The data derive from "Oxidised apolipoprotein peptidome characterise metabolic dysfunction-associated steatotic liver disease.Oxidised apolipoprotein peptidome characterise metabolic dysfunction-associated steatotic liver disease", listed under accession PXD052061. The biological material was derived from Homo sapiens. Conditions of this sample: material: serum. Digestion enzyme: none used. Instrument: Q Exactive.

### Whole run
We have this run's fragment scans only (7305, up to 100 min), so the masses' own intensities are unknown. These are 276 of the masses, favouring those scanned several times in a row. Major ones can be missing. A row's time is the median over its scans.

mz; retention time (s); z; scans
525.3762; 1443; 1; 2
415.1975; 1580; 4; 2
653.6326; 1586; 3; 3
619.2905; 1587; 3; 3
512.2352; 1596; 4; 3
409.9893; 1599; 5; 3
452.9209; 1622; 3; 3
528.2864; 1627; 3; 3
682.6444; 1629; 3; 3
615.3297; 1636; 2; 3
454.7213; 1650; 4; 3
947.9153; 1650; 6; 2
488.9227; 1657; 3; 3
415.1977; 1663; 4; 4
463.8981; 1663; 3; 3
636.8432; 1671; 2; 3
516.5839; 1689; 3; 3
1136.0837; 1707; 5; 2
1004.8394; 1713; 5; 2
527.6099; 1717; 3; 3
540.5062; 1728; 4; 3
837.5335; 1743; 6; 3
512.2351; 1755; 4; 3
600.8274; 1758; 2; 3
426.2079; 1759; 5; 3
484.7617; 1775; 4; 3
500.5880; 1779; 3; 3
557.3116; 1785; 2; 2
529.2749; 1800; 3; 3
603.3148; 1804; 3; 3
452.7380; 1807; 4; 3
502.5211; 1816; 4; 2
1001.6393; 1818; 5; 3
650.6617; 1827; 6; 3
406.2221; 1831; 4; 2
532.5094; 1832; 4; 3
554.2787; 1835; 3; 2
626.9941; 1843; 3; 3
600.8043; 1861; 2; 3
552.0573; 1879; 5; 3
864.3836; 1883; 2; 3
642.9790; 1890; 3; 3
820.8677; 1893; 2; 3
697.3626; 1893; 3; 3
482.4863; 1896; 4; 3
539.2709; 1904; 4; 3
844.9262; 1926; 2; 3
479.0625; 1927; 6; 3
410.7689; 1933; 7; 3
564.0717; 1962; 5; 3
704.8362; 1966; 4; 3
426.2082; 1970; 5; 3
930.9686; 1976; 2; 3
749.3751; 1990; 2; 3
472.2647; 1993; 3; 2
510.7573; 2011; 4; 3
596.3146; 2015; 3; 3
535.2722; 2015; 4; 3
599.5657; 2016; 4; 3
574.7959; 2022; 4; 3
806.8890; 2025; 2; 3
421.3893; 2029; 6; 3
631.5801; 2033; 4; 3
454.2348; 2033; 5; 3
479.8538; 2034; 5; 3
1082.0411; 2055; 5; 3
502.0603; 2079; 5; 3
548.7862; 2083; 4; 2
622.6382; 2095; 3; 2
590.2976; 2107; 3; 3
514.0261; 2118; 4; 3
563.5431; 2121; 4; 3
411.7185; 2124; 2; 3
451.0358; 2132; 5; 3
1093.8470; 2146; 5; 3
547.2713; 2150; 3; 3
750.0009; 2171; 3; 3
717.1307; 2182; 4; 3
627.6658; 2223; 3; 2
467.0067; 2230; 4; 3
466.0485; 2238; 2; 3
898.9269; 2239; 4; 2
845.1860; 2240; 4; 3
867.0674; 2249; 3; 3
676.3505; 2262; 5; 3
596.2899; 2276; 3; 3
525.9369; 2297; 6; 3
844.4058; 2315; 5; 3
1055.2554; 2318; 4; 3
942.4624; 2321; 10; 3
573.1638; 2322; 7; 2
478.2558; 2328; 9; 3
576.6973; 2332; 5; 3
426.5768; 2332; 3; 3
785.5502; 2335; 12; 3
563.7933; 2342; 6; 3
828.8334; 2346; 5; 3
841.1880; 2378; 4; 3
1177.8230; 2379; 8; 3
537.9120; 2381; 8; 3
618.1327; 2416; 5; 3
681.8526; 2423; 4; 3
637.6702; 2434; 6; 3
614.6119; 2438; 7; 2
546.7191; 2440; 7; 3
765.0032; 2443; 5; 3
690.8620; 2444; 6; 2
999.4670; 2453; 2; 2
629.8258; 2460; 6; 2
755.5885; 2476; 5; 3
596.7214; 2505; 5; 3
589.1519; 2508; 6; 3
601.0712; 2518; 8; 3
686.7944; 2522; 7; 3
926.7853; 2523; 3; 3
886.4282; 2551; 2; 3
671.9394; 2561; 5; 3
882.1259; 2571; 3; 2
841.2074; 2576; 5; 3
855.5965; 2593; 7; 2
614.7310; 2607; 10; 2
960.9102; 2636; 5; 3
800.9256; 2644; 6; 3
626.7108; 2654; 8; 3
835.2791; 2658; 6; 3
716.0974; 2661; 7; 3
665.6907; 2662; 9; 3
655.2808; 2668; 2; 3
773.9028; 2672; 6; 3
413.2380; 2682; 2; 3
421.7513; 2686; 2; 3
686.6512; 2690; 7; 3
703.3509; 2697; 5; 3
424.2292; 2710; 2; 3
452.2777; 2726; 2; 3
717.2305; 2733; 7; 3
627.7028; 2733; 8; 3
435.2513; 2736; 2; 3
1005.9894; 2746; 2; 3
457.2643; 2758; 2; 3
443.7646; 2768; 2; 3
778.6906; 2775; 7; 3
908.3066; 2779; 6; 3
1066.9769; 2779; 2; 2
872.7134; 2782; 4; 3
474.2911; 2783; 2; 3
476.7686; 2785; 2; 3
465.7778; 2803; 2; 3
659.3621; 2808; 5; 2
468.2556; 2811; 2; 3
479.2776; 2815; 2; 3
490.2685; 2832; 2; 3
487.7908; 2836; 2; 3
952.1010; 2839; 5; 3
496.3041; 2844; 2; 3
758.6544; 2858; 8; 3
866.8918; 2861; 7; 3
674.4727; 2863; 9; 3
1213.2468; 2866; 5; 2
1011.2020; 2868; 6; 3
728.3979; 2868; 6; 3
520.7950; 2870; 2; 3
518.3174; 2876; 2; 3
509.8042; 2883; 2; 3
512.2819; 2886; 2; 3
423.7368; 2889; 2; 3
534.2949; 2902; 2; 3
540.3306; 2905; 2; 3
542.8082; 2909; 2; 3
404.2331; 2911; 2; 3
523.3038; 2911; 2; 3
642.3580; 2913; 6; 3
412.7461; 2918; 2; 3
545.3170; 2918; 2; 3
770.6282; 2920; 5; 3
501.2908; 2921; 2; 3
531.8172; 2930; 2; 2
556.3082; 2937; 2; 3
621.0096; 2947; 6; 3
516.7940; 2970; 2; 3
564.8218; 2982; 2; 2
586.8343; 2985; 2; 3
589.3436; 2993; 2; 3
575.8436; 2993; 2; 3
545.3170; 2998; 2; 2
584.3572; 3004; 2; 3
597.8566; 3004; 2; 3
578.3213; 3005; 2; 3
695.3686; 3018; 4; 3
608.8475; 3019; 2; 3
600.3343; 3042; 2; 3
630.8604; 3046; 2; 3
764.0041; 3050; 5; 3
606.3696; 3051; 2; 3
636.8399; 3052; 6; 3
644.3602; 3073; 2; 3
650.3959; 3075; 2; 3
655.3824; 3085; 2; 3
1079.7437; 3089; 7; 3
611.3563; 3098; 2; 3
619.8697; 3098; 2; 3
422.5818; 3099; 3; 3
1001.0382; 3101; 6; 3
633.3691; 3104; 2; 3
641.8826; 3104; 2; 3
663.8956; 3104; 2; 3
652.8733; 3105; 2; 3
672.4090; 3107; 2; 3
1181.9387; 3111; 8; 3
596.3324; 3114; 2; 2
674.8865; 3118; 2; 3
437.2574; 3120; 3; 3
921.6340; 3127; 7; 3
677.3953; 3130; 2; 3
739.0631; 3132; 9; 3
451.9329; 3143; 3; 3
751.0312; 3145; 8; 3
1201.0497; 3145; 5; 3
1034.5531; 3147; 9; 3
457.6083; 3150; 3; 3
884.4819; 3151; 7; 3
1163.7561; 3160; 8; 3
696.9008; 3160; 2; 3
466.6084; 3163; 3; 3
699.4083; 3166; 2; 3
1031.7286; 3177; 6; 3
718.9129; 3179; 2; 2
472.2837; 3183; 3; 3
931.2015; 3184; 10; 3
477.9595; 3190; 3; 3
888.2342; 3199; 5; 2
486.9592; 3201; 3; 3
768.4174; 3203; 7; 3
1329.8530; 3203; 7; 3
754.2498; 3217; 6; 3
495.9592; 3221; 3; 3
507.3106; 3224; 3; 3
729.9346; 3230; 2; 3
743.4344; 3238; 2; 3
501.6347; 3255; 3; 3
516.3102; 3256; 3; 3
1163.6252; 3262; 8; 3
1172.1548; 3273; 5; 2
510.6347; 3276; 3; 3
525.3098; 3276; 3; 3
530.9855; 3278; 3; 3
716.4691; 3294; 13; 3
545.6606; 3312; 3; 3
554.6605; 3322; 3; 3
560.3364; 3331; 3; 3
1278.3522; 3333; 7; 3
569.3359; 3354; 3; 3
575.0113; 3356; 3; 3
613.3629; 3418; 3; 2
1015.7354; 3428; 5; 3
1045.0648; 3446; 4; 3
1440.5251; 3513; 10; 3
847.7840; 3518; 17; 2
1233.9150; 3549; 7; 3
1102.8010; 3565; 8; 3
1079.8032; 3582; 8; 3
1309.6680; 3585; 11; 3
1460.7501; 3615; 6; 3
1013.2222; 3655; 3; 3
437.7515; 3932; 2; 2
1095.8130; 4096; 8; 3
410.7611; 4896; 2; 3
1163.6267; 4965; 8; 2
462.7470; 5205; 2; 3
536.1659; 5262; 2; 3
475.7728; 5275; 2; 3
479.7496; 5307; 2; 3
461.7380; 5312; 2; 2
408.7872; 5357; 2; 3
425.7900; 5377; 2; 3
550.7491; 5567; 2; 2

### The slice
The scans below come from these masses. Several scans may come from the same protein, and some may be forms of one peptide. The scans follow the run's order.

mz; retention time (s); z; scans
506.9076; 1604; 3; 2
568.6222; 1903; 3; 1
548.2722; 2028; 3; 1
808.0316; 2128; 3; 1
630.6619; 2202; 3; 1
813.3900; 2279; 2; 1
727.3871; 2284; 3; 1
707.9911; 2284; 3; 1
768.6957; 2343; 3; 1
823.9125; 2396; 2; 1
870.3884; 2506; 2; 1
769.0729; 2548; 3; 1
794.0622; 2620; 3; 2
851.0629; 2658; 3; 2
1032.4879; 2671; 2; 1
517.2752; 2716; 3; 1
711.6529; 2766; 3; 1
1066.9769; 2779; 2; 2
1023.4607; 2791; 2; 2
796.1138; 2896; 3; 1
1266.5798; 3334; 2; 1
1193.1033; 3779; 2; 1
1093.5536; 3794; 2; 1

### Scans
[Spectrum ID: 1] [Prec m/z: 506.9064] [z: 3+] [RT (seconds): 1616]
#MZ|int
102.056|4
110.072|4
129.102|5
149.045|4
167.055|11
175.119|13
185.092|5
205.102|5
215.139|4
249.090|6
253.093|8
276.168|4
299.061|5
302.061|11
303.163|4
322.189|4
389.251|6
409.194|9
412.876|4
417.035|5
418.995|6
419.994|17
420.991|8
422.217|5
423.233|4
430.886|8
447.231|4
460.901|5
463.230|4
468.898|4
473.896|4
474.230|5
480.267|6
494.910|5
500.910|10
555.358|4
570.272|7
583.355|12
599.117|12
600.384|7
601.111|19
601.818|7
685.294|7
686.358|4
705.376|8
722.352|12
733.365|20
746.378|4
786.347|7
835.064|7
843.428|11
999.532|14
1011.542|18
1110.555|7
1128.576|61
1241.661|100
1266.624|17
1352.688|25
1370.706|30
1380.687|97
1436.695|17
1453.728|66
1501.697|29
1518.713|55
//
Call: DHRVPQTDM[Oxidation]TFR (0.90)
From: Apolipoprotein B-100 (APOB, P04114)
Ions assigned:
precursor	1518.71
b6	733.37
y10	1266.62
y1	175.12
precursor-H2O^3	500.91
b3	409.19
a6	705.38
b2	253.09
y6	786.35
y5	685.29
y4	570.27
b3^2	205.10
y3	423.23
b5^2	303.16
y2	322.19
imm H	110.07

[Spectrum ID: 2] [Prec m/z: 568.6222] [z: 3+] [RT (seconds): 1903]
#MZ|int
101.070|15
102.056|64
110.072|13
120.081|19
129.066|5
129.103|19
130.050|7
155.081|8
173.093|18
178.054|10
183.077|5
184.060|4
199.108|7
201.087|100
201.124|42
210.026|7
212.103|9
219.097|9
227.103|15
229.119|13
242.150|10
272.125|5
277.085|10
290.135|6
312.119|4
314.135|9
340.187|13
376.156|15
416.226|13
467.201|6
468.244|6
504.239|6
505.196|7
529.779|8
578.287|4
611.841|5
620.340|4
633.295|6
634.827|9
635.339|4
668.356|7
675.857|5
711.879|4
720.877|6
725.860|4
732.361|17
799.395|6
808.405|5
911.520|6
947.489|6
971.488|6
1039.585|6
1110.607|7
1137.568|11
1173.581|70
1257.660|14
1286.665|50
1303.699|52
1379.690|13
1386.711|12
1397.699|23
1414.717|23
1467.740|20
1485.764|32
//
Call: DLM[Oxidation]EKVKSPELQAEA (0.99)
From: Apolipoprotein A-II (APOA2, P02652)
Ions assigned:
y2-H2O	201.09
b10	1173.58
imm E	102.06
b11	1286.67
a2	201.12
b13	1485.76
b12-NH3	1397.70
b12	1414.72
b13-H2O	1467.74
b6	732.36
imm Q	101.07
internal-PE	227.10
b3	376.16
b2	229.12
internal-PEL	340.19
internal-LQ	242.15
internal-M[Oxidation]E	277.09
y2	219.10
b11-H2O^2	634.83
internal-SPE	314.14
internal-PE-CO	199.11
b4	505.20
b5	633.30
b8	947.49
internal-PELQ	468.24
y3	290.14
b14-NH3^2	799.40
y3-H2O	272.13
b10-H2O^2	578.29

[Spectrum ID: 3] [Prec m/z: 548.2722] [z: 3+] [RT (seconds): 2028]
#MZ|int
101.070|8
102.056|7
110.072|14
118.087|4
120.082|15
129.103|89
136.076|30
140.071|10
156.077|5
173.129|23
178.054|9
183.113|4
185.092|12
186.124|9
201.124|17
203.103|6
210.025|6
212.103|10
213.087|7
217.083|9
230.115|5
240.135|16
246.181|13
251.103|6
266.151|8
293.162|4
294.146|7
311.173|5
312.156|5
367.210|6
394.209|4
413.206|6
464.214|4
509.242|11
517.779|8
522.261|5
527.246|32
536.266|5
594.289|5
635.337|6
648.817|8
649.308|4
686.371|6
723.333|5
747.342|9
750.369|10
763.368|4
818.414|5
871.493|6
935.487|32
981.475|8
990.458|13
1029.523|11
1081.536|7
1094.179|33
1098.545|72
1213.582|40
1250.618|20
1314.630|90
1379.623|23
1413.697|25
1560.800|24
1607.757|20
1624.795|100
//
Call: QTVTDYGKDLM[Oxidation]EKV (0.99)
From: Apolipoprotein A-II (APOA2, P02652)
Ions assigned:
y11	1314.63
y9	1098.55
y10	1213.58
b5-H2O	527.25
y8	935.49
imm Y	136.08
y12	1413.70
internal-TV-CO	173.13
b12-H2O	1379.62
internal-TV	201.12
y2	246.18
b9-H2O	990.46
b2-H2O	212.10
y6	750.37
internal-GK	186.12
b7-H2O	747.34
internal-TD	217.08
a1	101.07
y11-H2O^2	648.82
y9-NH3	1081.54
b2-NH3	213.09
imm E	102.06
b4-NH3	413.21
y6-CH4SO	686.37
y5	635.34
y8-CH4SO	871.49
b2	230.12
b3-H2O	311.17
y4	522.26
b3-NH3	312.16
internal-TV-H2O	183.11
y1	118.09
b13^2	763.37
y11-NH3^2	649.31
internal-DYGK	464.21

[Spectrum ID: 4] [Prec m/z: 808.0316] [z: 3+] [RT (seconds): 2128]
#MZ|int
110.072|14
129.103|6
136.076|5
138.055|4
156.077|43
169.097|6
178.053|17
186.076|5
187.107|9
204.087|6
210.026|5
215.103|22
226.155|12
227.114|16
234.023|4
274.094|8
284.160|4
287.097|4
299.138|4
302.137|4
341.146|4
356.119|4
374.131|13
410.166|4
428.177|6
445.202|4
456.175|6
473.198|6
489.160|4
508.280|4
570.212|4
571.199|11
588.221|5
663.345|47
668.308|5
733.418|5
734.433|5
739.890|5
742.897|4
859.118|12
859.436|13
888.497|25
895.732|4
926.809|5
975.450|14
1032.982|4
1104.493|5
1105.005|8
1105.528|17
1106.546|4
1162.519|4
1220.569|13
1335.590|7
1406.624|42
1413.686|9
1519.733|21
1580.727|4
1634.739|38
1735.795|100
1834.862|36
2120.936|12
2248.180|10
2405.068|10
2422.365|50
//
Call: VDSGNDVTDIADDGC[Carbamidomethyl]PKPPEIAH (0.99)
From: Haptoglobin (HP, P00738)
Ions assigned:
y16	1735.80
y6	663.35
y1	156.08
y13	1406.62
y15	1634.74
y17	1834.86
y8	888.50
b2	215.10
y14	1519.73
y10	1105.53
y2	227.11
y18^2	975.45
imm H	110.07
internal-DSGN	374.13
y11	1220.57
internal-PK	226.16
y20	2120.94
b6-NH3	571.20
a2	187.11
y12	1335.59
b5-NH3	456.18
b5	473.20
b6	588.22
y12^2	668.31
y21^2	1104.49
b4-H2O	341.15
internal-GND	287.10
a5	445.20
b6-H2O	570.21
b3	302.14

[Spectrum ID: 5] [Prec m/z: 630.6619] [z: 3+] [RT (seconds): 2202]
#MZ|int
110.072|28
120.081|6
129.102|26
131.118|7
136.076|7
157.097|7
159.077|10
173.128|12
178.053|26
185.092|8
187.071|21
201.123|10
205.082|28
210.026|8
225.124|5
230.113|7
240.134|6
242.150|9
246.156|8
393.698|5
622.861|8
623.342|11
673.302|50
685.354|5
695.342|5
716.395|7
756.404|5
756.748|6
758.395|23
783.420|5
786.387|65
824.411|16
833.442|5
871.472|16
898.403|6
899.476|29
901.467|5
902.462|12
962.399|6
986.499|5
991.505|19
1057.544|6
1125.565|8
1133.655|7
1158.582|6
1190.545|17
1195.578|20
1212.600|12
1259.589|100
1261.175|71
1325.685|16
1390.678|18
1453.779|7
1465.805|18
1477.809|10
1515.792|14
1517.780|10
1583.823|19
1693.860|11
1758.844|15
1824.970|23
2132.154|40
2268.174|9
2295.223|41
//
Call: TWRNDLISATKTQVADA (0.99)
From: Inter-alpha-trypsin inhibitor heavy chain H2 (ITIH2, P19823)
Ions assigned:
b6	786.39
b5	673.30
b7	899.48
y2	205.08
b13^2	758.40
y2-H2O	187.07
y10	991.51
a7	871.47
b13	1515.79
b9	1057.54
b10	1158.58
b12-H2O^2	685.35
b8	986.50
b6^2	393.70
y8	833.44

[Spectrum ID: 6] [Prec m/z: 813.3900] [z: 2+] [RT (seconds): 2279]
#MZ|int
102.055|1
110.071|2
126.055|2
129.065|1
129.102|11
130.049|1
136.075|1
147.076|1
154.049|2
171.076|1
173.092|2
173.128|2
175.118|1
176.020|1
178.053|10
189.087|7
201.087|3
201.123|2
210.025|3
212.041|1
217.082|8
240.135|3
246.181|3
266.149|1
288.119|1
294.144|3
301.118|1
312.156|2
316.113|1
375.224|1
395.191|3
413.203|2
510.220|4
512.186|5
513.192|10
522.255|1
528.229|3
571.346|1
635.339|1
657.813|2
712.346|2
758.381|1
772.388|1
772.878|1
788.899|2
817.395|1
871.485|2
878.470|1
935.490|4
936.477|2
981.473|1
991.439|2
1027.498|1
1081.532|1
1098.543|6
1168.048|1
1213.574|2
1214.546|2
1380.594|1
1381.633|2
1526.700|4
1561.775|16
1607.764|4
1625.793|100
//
Against scan 3, the neutral mass is about 17.03 Da lighter. Shared peaks include scan 3's y2, y4, y5, y8, y9 and y10.
Call: [Gln->pyro-Glu]-QTVTDYGKDLM[Oxidation]EKV (0.99)
From: Apolipoprotein A-II (APOA2, P02652)
Ions assigned:
y9	1098.54
b5-H2O	510.22
y8	935.49
b5	528.23
b3-H2O	294.14
y2	246.18
b4-H2O	395.19
y11^2	657.81
b9	991.44
y10	1213.57
b4	413.20
y8-CH4SO	871.49
b3	312.16
y7	878.47
b12	1380.59
imm E	102.06
y5	635.34
imm Y	136.08
y5-CH4SO	571.35
y3	375.22
y9-NH3	1081.53
y4	522.26

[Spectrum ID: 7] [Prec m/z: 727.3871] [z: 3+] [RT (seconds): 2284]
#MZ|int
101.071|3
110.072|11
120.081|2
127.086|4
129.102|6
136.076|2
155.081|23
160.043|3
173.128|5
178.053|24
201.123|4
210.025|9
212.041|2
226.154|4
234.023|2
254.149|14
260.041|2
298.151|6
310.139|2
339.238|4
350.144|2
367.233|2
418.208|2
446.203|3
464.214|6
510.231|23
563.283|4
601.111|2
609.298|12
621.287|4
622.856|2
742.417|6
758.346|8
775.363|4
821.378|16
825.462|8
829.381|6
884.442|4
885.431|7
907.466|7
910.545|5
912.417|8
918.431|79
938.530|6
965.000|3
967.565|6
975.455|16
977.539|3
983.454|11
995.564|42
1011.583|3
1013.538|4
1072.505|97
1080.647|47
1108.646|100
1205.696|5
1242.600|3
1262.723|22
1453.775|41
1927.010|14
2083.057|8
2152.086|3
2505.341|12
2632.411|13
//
Call: PGVLSSRQLGLPGPPDVPDHAA (0.99)
From: Inter-alpha-trypsin inhibitor heavy chain H4 (ITIH4, Q14624)
Ions assigned:
b11	1108.65
y11	1072.51
y9	918.43
a11	1080.65
b10	995.56
y5	510.23
b2	155.08
b13	1262.72
y8	821.38
y10	975.46
y19	1927.01
b3	254.15
y6	609.30
imm H	110.07
b8	825.46
y18^2	907.47
a10	967.57
y3	298.15
internal-PGPPD	464.21
internal-LS-CO	173.13
b12	1205.70
internal-PGPPDV	563.28
a3	226.15
a4	339.24
a2	127.09
internal-LS	201.12
y20^2	1013.54
internal-PPDVPD	621.29
y13	1242.60
imm Q	101.07
internal-PDH	350.14
b13-H2O^2	622.86
internal-PPD	310.14
b4	367.23

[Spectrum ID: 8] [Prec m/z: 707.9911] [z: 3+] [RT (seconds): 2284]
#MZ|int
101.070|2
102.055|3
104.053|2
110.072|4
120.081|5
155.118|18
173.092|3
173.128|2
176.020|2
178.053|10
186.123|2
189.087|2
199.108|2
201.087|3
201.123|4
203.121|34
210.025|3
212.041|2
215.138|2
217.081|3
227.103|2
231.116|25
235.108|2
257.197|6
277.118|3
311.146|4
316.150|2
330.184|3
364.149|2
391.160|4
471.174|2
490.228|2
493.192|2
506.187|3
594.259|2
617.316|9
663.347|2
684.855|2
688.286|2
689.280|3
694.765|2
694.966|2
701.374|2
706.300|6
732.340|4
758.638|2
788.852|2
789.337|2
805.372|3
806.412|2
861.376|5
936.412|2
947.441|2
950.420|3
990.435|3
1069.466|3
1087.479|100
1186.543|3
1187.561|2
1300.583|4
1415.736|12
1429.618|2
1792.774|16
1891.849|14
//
Call: VMVTDFENVPEEDGTRFH (0.99)
From: Proprotein convertase subtilisin/kexin type 9 (PCSK9, Q8NBP7)
Ions assigned:
y9	1087.48
a2	203.12
b2	231.12
y15	1792.77
y16	1891.85
y5	617.32
imm F	120.08
y7	861.38
y6	732.34
imm H	110.07
y11	1300.58
internal-VT	201.12
internal-FEN	391.16
y10	1186.54
y8	990.44
internal-DFEN	506.19
internal-TD	217.08
imm E	102.06
y9-H2O	1069.47
b3	330.18
internal-FE	277.12
internal-VT-CO	173.13
y12	1429.62
b8	936.41
imm M	104.05
internal-PE	227.10
y13^2	788.85
internal-FENV	490.23
internal-PE-CO	199.11
internal-VTD	316.15
internal-TDF	364.15
internal-TDFE	493.19
internal-TD-CO	189.09
internal-PEED	471.17

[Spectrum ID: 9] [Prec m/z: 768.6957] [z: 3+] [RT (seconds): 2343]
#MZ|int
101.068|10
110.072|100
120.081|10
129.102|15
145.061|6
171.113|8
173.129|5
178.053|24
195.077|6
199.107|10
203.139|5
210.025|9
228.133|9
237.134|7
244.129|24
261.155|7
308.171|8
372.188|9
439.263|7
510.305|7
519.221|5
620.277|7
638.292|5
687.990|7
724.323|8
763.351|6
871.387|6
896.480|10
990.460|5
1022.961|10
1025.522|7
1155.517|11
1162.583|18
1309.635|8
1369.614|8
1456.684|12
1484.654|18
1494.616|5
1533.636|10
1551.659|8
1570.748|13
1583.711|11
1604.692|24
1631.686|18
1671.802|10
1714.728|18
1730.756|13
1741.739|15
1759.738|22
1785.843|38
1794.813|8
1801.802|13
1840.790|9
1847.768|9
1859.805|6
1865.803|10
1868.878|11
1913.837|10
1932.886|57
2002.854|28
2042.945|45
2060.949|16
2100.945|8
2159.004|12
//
Call: SGVQM[Oxidation]NTNFFHESGLEAHVAL (0.99)
From: Apolipoprotein B-100 (APOB, P04114)
Ions assigned:
imm H	110.07
y17	1932.89
y18-H2O	2042.95
y16	1785.84
b18	2002.85
b3	244.13
y11	1162.58
y18	2060.95
b17-CH4SO	1801.80
y14	1570.75
y17-CH4SO	1868.88
imm F	120.08
b17	1865.80
y15	1671.80
y9	896.48
b17-H2O	1847.77
internal-VQ	228.13
b4	372.19
y12	1309.64
internal-GL	171.11
internal-AHV	308.17
internal-HV	237.13
y10	1025.52
y5	510.31
y4	439.26
b2	145.06
y2	203.14
b5	519.22

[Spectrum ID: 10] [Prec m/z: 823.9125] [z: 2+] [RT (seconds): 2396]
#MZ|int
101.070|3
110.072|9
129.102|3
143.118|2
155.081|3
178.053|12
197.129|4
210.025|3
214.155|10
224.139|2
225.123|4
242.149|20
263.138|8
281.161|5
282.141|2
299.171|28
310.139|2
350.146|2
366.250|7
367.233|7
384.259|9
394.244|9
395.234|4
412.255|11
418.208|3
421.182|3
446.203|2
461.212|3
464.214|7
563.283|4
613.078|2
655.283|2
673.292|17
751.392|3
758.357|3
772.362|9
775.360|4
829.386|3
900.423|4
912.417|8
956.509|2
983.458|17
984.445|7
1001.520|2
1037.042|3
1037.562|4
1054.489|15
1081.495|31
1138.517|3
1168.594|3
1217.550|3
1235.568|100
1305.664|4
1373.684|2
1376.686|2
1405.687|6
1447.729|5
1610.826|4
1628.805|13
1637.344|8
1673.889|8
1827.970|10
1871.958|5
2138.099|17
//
Call: QLGLPGPPDVPDHAAY (0.99)
From: Inter-alpha-trypsin inhibitor heavy chain H4 (ITIH4, Q14624)
Ions assigned:
y12	1235.57
y10	1081.50
b3	299.17
b2	242.15
y6	673.29
b4	412.26
a2	214.16
imm H	110.07
b4-H2O	394.24
a4	384.26
y7	772.36
y9	984.45
internal-PGPPD	464.21
b3-H2O	281.16
b15-H2O	1447.73
internal-VP	197.13
internal-PGPPDV	563.28
b2-NH3	225.12
b13-H2O	1305.66
y11	1138.52
a1	101.07
internal-PG	155.08
y4	461.21
b12-H2O	1168.59
y12-H2O	1217.55
internal-PDHA	421.18
y6-H2O	655.28
b14-H2O	1376.69
internal-PPD	310.14
b2-H2O	224.14
b3-NH3	282.14
internal-PDH	350.15

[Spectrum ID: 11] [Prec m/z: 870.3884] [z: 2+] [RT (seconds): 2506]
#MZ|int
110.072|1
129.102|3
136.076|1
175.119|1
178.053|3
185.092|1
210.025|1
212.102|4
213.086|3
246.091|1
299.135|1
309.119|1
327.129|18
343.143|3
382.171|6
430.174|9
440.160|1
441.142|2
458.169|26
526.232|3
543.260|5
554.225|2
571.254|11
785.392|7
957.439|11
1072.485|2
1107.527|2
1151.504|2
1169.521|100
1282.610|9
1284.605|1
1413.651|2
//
Call: DPNMIPDGDFNSYVR (0.99)
From: Complement C4-A (C4A, P0C0L4) (or a close relative)
Ions assigned:
y10	1169.52
b4	458.17
b3	327.13
y8	957.44
b5	571.25
a4	430.17
y11	1282.61
y6	785.39
a5	543.26
internal-PN	212.10
b2	213.09
internal-PNM	343.14
y12	1413.65
y10-H2O	1151.50
b4-NH3	441.14
b5-NH3	554.23
a3	299.14
y1	175.12
internal-NM	246.09
b4-H2O	440.16
b3-H2O	309.12
imm Y	136.08
a2	185.09

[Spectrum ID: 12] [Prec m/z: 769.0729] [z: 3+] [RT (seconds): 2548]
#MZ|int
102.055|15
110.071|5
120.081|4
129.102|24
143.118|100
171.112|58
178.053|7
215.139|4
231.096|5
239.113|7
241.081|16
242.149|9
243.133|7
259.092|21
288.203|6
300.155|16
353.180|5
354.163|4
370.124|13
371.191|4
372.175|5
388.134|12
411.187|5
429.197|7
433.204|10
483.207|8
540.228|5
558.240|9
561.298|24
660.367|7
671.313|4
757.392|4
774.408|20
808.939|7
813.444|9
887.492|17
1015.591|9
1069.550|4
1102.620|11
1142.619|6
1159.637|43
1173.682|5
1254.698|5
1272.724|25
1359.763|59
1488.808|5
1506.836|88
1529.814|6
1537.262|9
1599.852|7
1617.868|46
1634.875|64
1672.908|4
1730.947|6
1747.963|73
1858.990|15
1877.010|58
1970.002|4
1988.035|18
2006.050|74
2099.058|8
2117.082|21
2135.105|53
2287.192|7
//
Call: GLEEELQFSLGSKINVKVGGNS (0.99)
From: Complement C4-A (C4A, P0C0L4) (or a close relative)
Ions assigned:
a2	143.12
y15	1506.84
y19	2006.05
y17	1747.96
y16	1634.88
y14	1359.76
b2	171.11
y18	1877.01
y20	2135.11
y16-NH3	1617.87
y12	1159.64
y13	1272.72
y6	561.30
internal-EE	259.09
y20-H2O	2117.08
y8	774.41
y19-H2O	1988.04
y9	887.49
b3	300.16
internal-EE-H2O	241.08
imm E	102.06
y18-H2O	1858.99
internal-EEE-H2O	370.12
internal-EEE	388.13
y11	1102.62
y5	433.20
internal-LQ	242.15
y10	1015.59
b5	558.24
y16-H2O^2	808.94
b4	429.20
y7	660.37
internal-LE	243.13
y17-NH3	1730.95
y12-NH3	1142.62
y15-H2O	1488.81
internal-LEE	372.18
internal-EE-CO	231.10
b4-H2O	411.19
b5-H2O	540.23
internal-ELQ-H2O	353.18
internal-ELQ	371.19
imm F	120.08
internal-LE-CO	215.14
internal-LEE-H2O	354.16

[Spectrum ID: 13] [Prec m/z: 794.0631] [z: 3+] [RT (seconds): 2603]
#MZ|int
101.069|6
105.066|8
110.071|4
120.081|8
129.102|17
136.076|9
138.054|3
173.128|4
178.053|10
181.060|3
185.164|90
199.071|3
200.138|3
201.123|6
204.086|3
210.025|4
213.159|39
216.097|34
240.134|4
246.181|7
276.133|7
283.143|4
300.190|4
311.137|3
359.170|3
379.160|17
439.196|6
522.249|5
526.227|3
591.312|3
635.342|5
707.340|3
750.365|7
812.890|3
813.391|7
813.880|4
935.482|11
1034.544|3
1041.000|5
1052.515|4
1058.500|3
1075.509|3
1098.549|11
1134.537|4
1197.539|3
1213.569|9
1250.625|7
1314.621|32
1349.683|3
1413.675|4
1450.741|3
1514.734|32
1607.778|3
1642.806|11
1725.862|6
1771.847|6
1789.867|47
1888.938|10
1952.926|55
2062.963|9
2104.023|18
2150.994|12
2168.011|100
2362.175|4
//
Relative to scan 3, the neutral mass is about 737.37 Da heavier. Shared peaks include scan 3's y4, y5, y6, y8, y9, y10, y11 and y12.
Call: LVSQYFQTVTDYGKDLM[Oxidation]EKV (0.99)
From: Apolipoprotein A-II (APOA2, P02652)
Ions assigned:
y18	2168.01
a2	185.16
y16	1952.93
y15	1789.87
b2	213.16
internal-SQ	216.10
y13	1514.73
y11	1314.62
y18-CH4SO	2104.02
internal-SQY	379.16
y18-NH3	2150.99
y9	1098.55
y14	1642.81
y8	935.48
y16-CH4SO	1888.94
y10	1213.57
y17-H2O	2062.96
imm Y	136.08
imm F	120.08
y2	246.18
y11-CH4SO	1250.63
y6	750.37
y14-NH3^2	813.39
internal-FQ	276.13
y15-CH4SO	1725.86
internal-QYF	439.20
y15-H2O	1771.85
internal-TV	201.12
y17^2	1041.00
y4	522.25
y5	635.34
internal-YF-CO	283.14
y12	1413.68
internal-TV-CO	173.13
b3	300.19
internal-SQYF	526.23
y13-CH4SO	1450.74
y18-H2O^2	1075.51
y12-CH4SO	1349.68
y9-CH4SO	1034.54
y14-H2O^2	812.89
b5	591.31
internal-YF	311.14
y12^2	707.34

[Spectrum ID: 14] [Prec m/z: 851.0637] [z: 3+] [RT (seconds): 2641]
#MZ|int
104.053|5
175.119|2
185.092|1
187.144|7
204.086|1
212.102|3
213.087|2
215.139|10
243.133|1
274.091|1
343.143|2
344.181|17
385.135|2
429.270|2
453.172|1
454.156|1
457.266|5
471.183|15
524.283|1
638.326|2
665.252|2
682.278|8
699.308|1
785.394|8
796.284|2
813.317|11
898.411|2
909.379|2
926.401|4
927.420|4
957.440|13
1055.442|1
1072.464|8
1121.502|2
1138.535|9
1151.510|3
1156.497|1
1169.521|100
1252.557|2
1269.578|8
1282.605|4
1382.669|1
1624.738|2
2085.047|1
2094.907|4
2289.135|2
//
Relative to scan 11, this peptide measures about 811.41 Da heavier. The peaks in common include that scan's y1, y6, y8, y10 and y11. Shifted by that mass: that scan's b3 to 1138.54 (b11 here), b4 to 1269.58 (b12 here), b5 to 1382.67 (b13 here).
Call: TLEIPGNSDPNMIPDGDFNSYVR (0.99)
From: Complement C4-A (C4A, P0C0L4) (or a close relative)
Ions assigned:
y10	1169.52
b3	344.18
internal-PGNSD	471.18
y8	957.44
b2	215.14
b11	1138.54
y6	785.39
b12	1269.58
y9	1072.46
a2	187.14
imm M	104.05
b4	457.27
y11	1282.61
y19	2094.91
y10-H2O	1151.51
internal-PN	212.10
y14	1624.74
y1	175.12
internal-DP	213.09
y5	638.33
a4	429.27
internal-PNM	343.14
b12-NH3	1252.56
internal-PDGD	385.14
b11-NH3	1121.50
internal-DP-CO	185.09
y4	524.28
b13	1382.67
internal-LE	243.13
y9-NH3	1055.44

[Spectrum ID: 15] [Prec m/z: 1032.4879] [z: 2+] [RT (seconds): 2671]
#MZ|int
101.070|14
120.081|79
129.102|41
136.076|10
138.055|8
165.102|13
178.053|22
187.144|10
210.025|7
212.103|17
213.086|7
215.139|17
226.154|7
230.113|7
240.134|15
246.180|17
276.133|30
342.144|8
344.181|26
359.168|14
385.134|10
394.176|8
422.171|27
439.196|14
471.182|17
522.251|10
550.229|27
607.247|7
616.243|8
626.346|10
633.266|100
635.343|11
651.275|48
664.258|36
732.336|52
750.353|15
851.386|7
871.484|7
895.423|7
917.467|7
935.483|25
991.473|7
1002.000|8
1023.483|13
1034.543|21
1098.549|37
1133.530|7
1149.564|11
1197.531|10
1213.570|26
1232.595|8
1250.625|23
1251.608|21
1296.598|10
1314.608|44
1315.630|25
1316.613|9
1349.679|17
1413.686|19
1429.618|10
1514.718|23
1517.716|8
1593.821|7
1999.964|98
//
Against scan 6, this peptide measures about 438.20 Da heavier. Shared peaks include that scan's y2, y4, y5, y8, y9 and y10. Moved by the same mass: that scan's b3 to 750.35 (b6 here), b4 to 851.39 (b7 here), b9 to 1429.62 (b12 here).
Call: [Gln->pyro-Glu]-QYFQTVTDYGKDLM[Oxidation]EKV (0.99)
From: Apolipoprotein A-II (APOA2, P02652)
Ions assigned:
b5-H2O	633.27
imm F	120.08
b6-H2O	732.34
b5	651.28
b11	1314.61
y9	1098.55
internal-FQ	276.13
b4	550.23
b3	422.17
y10	1213.57
y8	935.48
y11-CH4SO	1250.63
y13	1514.72
y9-CH4SO	1034.54
y12	1413.69
y2	246.18
internal-QT-H2O	212.10
b6	750.35
imm Q	101.07
internal-YFQ	439.20
precursor-H2O^2	1023.48
y5	635.34
b12	1429.62
b11-H2O	1296.60
y4	522.25
imm Y	136.08
a3	394.18
y8-CH4SO	871.48
b7	851.39
y15^2	895.42
internal-QT	230.11
y8-H2O	917.47

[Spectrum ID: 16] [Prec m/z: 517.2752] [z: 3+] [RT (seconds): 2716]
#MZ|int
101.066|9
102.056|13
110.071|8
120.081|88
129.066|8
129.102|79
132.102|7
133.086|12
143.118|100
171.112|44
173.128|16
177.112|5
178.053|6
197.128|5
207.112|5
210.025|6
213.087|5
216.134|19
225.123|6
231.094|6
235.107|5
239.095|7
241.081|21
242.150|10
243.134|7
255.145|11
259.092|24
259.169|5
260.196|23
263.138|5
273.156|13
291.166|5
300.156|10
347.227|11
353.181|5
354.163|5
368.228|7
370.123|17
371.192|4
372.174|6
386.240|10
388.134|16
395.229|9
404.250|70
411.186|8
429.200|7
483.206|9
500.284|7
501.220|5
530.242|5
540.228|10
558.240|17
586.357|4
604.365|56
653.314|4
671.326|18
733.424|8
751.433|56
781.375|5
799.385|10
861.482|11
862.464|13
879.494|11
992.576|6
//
Relative to scan 12, this peptide measures about 755.39 Da lighter. The peaks in common include scan 12's b2, b3, b4 and b5. Moved by the same mass: that scan's y9 to 132.10 (y1 here), y10 to 260.20 (y2 here), y11 to 347.23 (y3 here), y12 to 404.25 (y4 here), y14 to 604.37 (y6 here).
Call: GLEEELQFSLGSKI (0.99)
From: Complement C4-A (C4A, P0C0L4) (or a close relative)
Ions assigned:
a2	143.12
imm F	120.08
y4	404.25
y6	604.37
y7	751.43
b2	171.11
internal-EE	259.09
y2	260.20
internal-EE-H2O	241.08
internal-SK	216.13
b6	671.33
b5	558.24
internal-EEE-H2O	370.12
internal-EEE	388.13
internal-GSK	273.16
imm E	102.06
y8-NH3	862.46
y8	879.49
internal-GSK-H2O	255.15
y3	347.23
y8-H2O	861.48
b5-H2O	540.23
b7	799.39
y4-H2O	386.24
internal-LQ	242.15
b3	300.16
y7-H2O	733.42
b4-H2O	411.19
internal-LE	243.13
b4	429.20
y1	132.10
y9	992.58
internal-LEE	372.17
internal-LE-H2O	225.12
a5	530.24
internal-ELQ-H2O	353.18
internal-FS-CO	207.11
internal-LEEE	501.22
y5^2	259.17
b7-H2O	781.38
internal-FS	235.11
internal-LEE-H2O	354.16
internal-ELQ	371.19
y6-H2O	586.36
b6-H2O	653.31

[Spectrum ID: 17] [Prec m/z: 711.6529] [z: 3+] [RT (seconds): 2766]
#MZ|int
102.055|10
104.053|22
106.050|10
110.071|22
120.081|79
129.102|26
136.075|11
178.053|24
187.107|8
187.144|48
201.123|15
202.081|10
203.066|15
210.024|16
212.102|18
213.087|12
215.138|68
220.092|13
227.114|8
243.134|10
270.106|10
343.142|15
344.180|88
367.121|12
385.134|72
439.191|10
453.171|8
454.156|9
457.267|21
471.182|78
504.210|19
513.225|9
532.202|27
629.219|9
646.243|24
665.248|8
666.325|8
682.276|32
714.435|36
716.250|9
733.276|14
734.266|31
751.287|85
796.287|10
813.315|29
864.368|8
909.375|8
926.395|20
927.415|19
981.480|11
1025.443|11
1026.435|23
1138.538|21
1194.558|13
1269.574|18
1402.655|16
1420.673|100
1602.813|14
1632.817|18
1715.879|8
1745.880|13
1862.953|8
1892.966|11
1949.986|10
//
Compared with scan 14, the neutral mass is about 418.23 Da lighter. Shared peaks include that scan's b2, b3, b4, b11 and b12. Shifted by that mass: that scan's y4 to 106.05 (y1 here), y5 to 220.09 (y2 here), y10 to 751.29 (y7 here), y11 to 864.37 (y8 here).
Call: TLEIPGNSDPNMIPDGDFNS (0.90)
From: Complement C4-A (C4A, P0C0L4) (or a close relative)
Ions assigned:
b3	344.18
y7	751.29
imm F	120.08
internal-PGNSD	471.18
internal-PDGD	385.13
b2	215.14
a2	187.14
y7-NH3	734.27
internal-PDGDF	532.20
internal-PDGDFN	646.24
imm M	104.05
b11	1138.54
b4	457.27
b12	1269.57
internal-PNM	343.14
y2-NH3	203.07
y7-H2O	733.28
y2	220.09
y1	106.05
internal-PDG	270.11
y2-H2O	202.08
imm E	102.06
y8	864.37

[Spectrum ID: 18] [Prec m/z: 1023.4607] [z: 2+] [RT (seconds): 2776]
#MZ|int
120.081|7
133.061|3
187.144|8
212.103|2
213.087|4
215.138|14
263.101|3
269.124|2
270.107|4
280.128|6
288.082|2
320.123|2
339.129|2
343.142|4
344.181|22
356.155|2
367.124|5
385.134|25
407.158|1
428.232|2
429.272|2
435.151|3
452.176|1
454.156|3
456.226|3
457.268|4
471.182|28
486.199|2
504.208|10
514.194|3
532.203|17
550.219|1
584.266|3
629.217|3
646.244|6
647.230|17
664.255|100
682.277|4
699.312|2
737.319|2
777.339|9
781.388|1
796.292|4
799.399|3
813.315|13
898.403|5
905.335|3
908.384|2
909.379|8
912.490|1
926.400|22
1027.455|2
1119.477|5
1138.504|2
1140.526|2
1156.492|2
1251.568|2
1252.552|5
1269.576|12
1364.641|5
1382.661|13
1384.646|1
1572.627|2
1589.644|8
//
Compared with scan 17, this peptide measures about 87.03 Da lighter. The peaks in common include that scan's b2, b3, b4 and b12. Moved by the same mass: scan 17's y2 to 133.06 (y1 here), y7 to 664.26 (y6 here), y8 to 777.34 (y7 here).
Call: TLEIPGNSDPNMIPDGDFN (0.99)
From: Complement C4-A (C4A, P0C0L4) (or a close relative)
Ions assigned:
y6	664.26
internal-PGNSD	471.18
internal-PDGD	385.13
b3	344.18
internal-PDGDF	532.20
y6-NH3	647.23
b2	215.14
b13	1382.66
b12	1269.58
y7	777.34
a2	187.14
y15	1589.64
imm F	120.08
y2	280.13
y6-H2O	646.24
y10	1119.48
b12-NH3	1252.55
b13-H2O	1364.64
internal-PDG	270.11
internal-PNM	343.14
internal-DP	213.09
b4	457.27
internal-PNMI	456.23
y1	133.06
y4-NH3	435.15
y2-NH3	263.10
internal-DGD	288.08
internal-PGN	269.12
internal-GDF	320.12
y15-NH3	1572.63
internal-PGNS	356.16
y8	908.38
internal-PN	212.10
b12-H2O	1251.57
a4	429.27
y4	452.18

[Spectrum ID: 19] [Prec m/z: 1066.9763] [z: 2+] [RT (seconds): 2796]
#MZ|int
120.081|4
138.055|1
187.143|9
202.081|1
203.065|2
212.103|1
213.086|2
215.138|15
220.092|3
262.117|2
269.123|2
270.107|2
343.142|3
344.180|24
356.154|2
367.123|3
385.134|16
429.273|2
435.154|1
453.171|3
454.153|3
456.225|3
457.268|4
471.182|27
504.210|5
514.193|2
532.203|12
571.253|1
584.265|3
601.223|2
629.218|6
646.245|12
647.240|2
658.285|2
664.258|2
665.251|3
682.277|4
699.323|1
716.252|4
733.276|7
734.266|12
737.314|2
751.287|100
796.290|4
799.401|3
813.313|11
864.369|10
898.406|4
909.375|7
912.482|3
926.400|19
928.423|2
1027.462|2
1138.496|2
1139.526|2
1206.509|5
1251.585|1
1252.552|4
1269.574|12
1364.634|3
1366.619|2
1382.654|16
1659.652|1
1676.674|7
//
The same neutral mass as scan 17, at another charge and at about the same time. Recurring here: that scan's b2, b3, b4, b12, y2, y7 and y8.
Call: TLEIPGNSDPNMIPDGDFNS (0.90)
From: Complement C4-A (C4A, P0C0L4) (or a close relative)
Ions assigned:
y7	751.29
internal-PGNSD	471.18
b3	344.18
internal-PDGD	385.13
b13	1382.65
b2	215.14
y7-NH3	734.27
internal-PDGDFN	646.25
b12	1269.57
internal-PDGDF	532.20
y8	864.37
a2	187.14
y16	1676.67
y7-H2O	733.28
y11	1206.51
b4	457.27
imm F	120.08
b12-NH3	1252.55
y2	220.09
internal-PNM	343.14
internal-PNMI	456.23
b13-H2O	1364.63
internal-PGN	269.12
a4	429.27
internal-FN	262.12
y2-NH3	203.07
internal-PDG	270.11
internal-DP	213.09
internal-PGNS	356.15
y2-H2O	202.08
internal-PN	212.10
y16-NH3	1659.65

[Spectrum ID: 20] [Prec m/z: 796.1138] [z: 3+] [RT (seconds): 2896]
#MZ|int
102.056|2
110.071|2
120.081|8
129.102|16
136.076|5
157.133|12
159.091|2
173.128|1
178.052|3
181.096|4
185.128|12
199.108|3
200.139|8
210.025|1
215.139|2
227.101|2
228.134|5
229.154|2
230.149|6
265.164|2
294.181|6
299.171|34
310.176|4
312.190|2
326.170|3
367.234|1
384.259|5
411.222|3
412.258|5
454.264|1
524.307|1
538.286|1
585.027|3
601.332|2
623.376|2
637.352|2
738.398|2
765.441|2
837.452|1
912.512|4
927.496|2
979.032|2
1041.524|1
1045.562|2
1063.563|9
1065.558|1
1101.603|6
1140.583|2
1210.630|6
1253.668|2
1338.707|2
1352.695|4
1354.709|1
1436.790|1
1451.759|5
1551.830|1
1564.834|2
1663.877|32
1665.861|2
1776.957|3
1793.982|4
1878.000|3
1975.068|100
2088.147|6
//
Call: ALNLPTLPEVKFPEVDVLTKY (0.99)
From: Apolipoprotein B-100 (APOB, P04114)
Ions assigned:
y17	1975.07
b3	299.17
y14	1663.88
b2	185.13
a2	157.13
y9	1063.56
internal-LN-CO	200.14
imm F	120.08
y19^2	1101.60
internal-TK	230.15
y18	2088.15
y10	1210.63
a4	384.26
internal-LN	228.13
imm Y	136.08
b4	412.26
y2	310.18
internal-PT-H2O	181.10
y16	1878.00
internal-PEV	326.17
y3	411.22
y15	1776.96
internal-PT	199.11
y5	623.38
internal-PE	227.10
y11	1338.71
y5^2	312.19
internal-PTLPEV	637.35
internal-PEVKF	601.33
y6	738.40
y17-H2O^2	979.03
internal-TL	215.14
y9-H2O	1045.56
imm E	102.06
internal-PEVK	454.26
internal-PTLPE	538.29
y4	524.31

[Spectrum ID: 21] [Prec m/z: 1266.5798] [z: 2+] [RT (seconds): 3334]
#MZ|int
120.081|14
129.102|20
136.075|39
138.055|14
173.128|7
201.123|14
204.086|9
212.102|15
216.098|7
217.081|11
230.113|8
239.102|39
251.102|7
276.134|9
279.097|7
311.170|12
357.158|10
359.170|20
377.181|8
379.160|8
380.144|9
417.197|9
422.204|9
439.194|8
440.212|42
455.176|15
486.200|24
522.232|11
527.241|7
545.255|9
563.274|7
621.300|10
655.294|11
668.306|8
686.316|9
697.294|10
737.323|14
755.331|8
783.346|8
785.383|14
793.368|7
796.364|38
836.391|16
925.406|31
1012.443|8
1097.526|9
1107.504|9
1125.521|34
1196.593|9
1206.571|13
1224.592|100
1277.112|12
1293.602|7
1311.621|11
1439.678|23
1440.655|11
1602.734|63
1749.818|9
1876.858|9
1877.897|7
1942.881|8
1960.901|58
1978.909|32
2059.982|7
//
Call: [Gln->pyro-Glu]-QAKEPC[Carbamidomethyl]VESLVSQYFQTVTDYG (0.99)
From: Apolipoprotein A-II (APOA2, P02652)
Ions assigned:
b11	1224.59
b14	1602.73
b17-H2O	1960.90
b4	440.21
y2	239.10
imm Y	136.08
b7	796.36
b10	1125.52
b17	1978.91
b8	925.41
internal-EPC[Carbamidomethyl]V	486.20
b13	1439.68
internal-FQT-H2O	359.17
y4	455.18
internal-QT-H2O	212.10
imm F	120.08
internal-SL	201.12
b11-H2O	1206.57
b3	311.17
b12	1311.62
internal-ES	217.08
y6	655.29
b6	697.29
internal-PC[Carbamidomethyl]V	357.16
b4-H2O	422.20
b15	1749.82
internal-TVTD	417.20
internal-FQ	276.13
internal-TDY	380.14
internal-PC[Carbamidomethyl]VESL	686.32
a10	1097.53
a11	1196.59
b10-H2O	1107.50
internal-QT	230.11
internal-QYF	439.19
internal-SQY	379.16
y7	783.35
internal-FQT	377.18
b9	1012.44
internal-SQ	216.10
internal-SL-CO	173.13
internal-DY	279.10
b12-H2O	1293.60
b14-NH3^2	793.37
b18-H2O	2059.98
internal-DY-CO	251.10

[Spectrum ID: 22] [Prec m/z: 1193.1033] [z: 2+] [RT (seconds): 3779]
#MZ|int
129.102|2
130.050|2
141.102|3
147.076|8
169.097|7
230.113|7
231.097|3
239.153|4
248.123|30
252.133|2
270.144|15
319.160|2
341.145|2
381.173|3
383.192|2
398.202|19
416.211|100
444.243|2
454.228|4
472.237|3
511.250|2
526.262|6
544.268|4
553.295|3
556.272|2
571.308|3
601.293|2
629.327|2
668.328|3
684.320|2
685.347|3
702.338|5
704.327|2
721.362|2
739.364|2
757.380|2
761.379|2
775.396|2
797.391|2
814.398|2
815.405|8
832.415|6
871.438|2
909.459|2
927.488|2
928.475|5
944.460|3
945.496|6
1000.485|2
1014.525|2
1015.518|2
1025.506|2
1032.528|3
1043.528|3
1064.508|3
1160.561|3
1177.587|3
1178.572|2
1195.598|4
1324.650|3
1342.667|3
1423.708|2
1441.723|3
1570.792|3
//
Call: AGTELVNFLSYFVELGTQPATQ (0.99)
From: Apolipoprotein A-II (APOA2, P02652)
Ions assigned:
y4	416.21
y2	248.12
y4-H2O	398.20
internal-PAT	270.14
y1	147.08
b3	230.11
internal-PA	169.10
y5-H2O	526.26
b9	945.50
b8	832.42
b9-NH3	928.48
y7	702.34
y5	544.27
b5-H2O	454.23
b11	1195.60
b6	571.31
y9	944.46
b14	1570.79
y10	1043.53
b5	472.24
b11-H2O	1177.59
b13	1441.72
b12-H2O	1324.65
b12	1342.67
b7-NH3	668.33
b10	1032.53
b6-H2O	553.30
b7	685.35
internal-PA-CO	141.10
y2-NH3	231.10
b9-H2O	927.49
y7-H2O	684.32
y3	319.16
b11-NH3	1178.57
b8-H2O	814.40
b10-NH3	1015.52
y1-NH3	130.05
b4-H2O	341.15
y10-H2O	1025.51
b13-H2O	1423.71
internal-FLSY	511.25
b10-H2O	1014.53
internal-PAT-H2O	252.13
a5	444.24

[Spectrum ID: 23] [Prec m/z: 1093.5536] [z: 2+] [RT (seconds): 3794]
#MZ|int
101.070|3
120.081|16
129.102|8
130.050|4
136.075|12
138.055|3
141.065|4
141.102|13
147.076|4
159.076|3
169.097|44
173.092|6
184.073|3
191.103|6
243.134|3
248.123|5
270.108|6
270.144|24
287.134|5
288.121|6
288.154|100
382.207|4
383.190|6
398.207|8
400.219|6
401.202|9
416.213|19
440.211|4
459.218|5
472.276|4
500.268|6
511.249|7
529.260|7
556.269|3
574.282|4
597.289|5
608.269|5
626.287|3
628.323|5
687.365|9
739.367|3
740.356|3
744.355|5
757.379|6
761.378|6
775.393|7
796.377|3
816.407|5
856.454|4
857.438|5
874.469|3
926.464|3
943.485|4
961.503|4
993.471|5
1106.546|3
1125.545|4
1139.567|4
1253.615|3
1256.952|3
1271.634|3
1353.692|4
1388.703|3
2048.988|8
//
Call: GTELVNFLSYFVELGTQPAT (0.99)
From: Apolipoprotein A-II (APOA2, P02652)
Ions assigned:
y3	288.15
internal-PA	169.10
y3-H2O	270.14
y4	416.21
imm F	120.08
internal-PA-CO	141.10
imm Y	136.08
b4	401.20
y7	687.37
y4-H2O	398.21
b4-H2O	383.19
y2-H2O	173.09
b5	500.27
y2	191.10
b3	288.12
b3-H2O	270.11
internal-LGTQ	400.22
b7	761.38
b7-NH3	744.36
b8-NH3	857.44
y8	816.41
b6-NH3	597.29
internal-GTQ	287.13
b2-H2O	141.07
b8-H2O	856.45
a5	472.28
y6	574.28
b9	961.50
b9-H2O	943.49
b8	874.47
imm Q	101.07
internal-EL	243.13
y6-H2O	556.27
b11	1271.63
b10-H2O	1106.55
b11-H2O	1253.62
b2	159.08

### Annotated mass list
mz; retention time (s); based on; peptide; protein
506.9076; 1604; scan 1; DHRVPQTDM[Oxidation]TFR; APOB
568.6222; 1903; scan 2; DLM[Oxidation]EKVKSPELQAEA; APOA2
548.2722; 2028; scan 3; QTVTDYGKDLM[Oxidation]EKV; APOA2
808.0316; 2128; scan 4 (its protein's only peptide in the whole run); VDSGNDVTDIADDGC[Carbamidomethyl]PKPPEIAH; HP (rests on one peptide)
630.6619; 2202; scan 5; TWRNDLISATKTQVADA; ITIH2
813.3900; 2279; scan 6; [Gln->pyro-Glu]-QTVTDYGKDLM[Oxidation]EKV; APOA2
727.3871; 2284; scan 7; PGVLSSRQLGLPGPPDVPDHAA; ITIH4
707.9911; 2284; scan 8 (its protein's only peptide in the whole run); VMVTDFENVPEEDGTRFH; PCSK9 (rests on one peptide)
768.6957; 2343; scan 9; SGVQM[Oxidation]NTNFFHESGLEAHVAL; APOB
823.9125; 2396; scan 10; QLGLPGPPDVPDHAAY; ITIH4
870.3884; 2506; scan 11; DPNMIPDGDFNSYVR; C4A (or a close relative)
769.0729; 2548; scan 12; GLEEELQFSLGSKINVKVGGNS; C4A (or a close relative)
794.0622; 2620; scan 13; LVSQYFQTVTDYGKDLM[Oxidation]EKV; APOA2
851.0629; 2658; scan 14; TLEIPGNSDPNMIPDGDFNSYVR; C4A (or a close relative)
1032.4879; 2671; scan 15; [Gln->pyro-Glu]-QYFQTVTDYGKDLM[Oxidation]EKV; APOA2
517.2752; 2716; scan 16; GLEEELQFSLGSKI; C4A (or a close relative)
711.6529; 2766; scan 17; TLEIPGNSDPNMIPDGDFNS; C4A (or a close relative)
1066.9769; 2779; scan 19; TLEIPGNSDPNMIPDGDFNS; C4A (or a close relative)
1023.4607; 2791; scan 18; TLEIPGNSDPNMIPDGDFN; C4A (or a close relative)
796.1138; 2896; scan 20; ALNLPTLPEVKFPEVDVLTKY; APOB
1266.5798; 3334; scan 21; [Gln->pyro-Glu]-QAKEPC[Carbamidomethyl]VESLVSQYFQTVTDYG; APOA2
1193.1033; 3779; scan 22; AGTELVNFLSYFVELGTQPATQ; APOA2
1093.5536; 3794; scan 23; GTELVNFLSYFVELGTQPAT; APOA2

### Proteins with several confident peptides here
- Scans 1, 9 and 20: 3 peptides of Apolipoprotein B-100 (APOB, P04114). These scans cover residues 897-917, 1213-1224 and 3780-3800 of its 4563 residues.
- Scans 2, 3, 6, 13, 15, 21, 22 and 23: 7 peptides of Apolipoprotein A-II (APOA2, P02652). These scans cover residues 24-61 and 79-100 of its 100 residues.
- Scans 7 and 10: 2 peptides of Inter-alpha-trypsin inhibitor heavy chain H4 (ITIH4, Q14624). These scans cover residues 662-684 of its 930 residues.
- Scans 11, 12, 14, 16, 17, 18 and 19: 6 peptides of Complement C4-A (C4A, P0C0L4). These scans cover residues 957-979 and 1353-1374 of its 1744 residues. Each could also come from a close relative.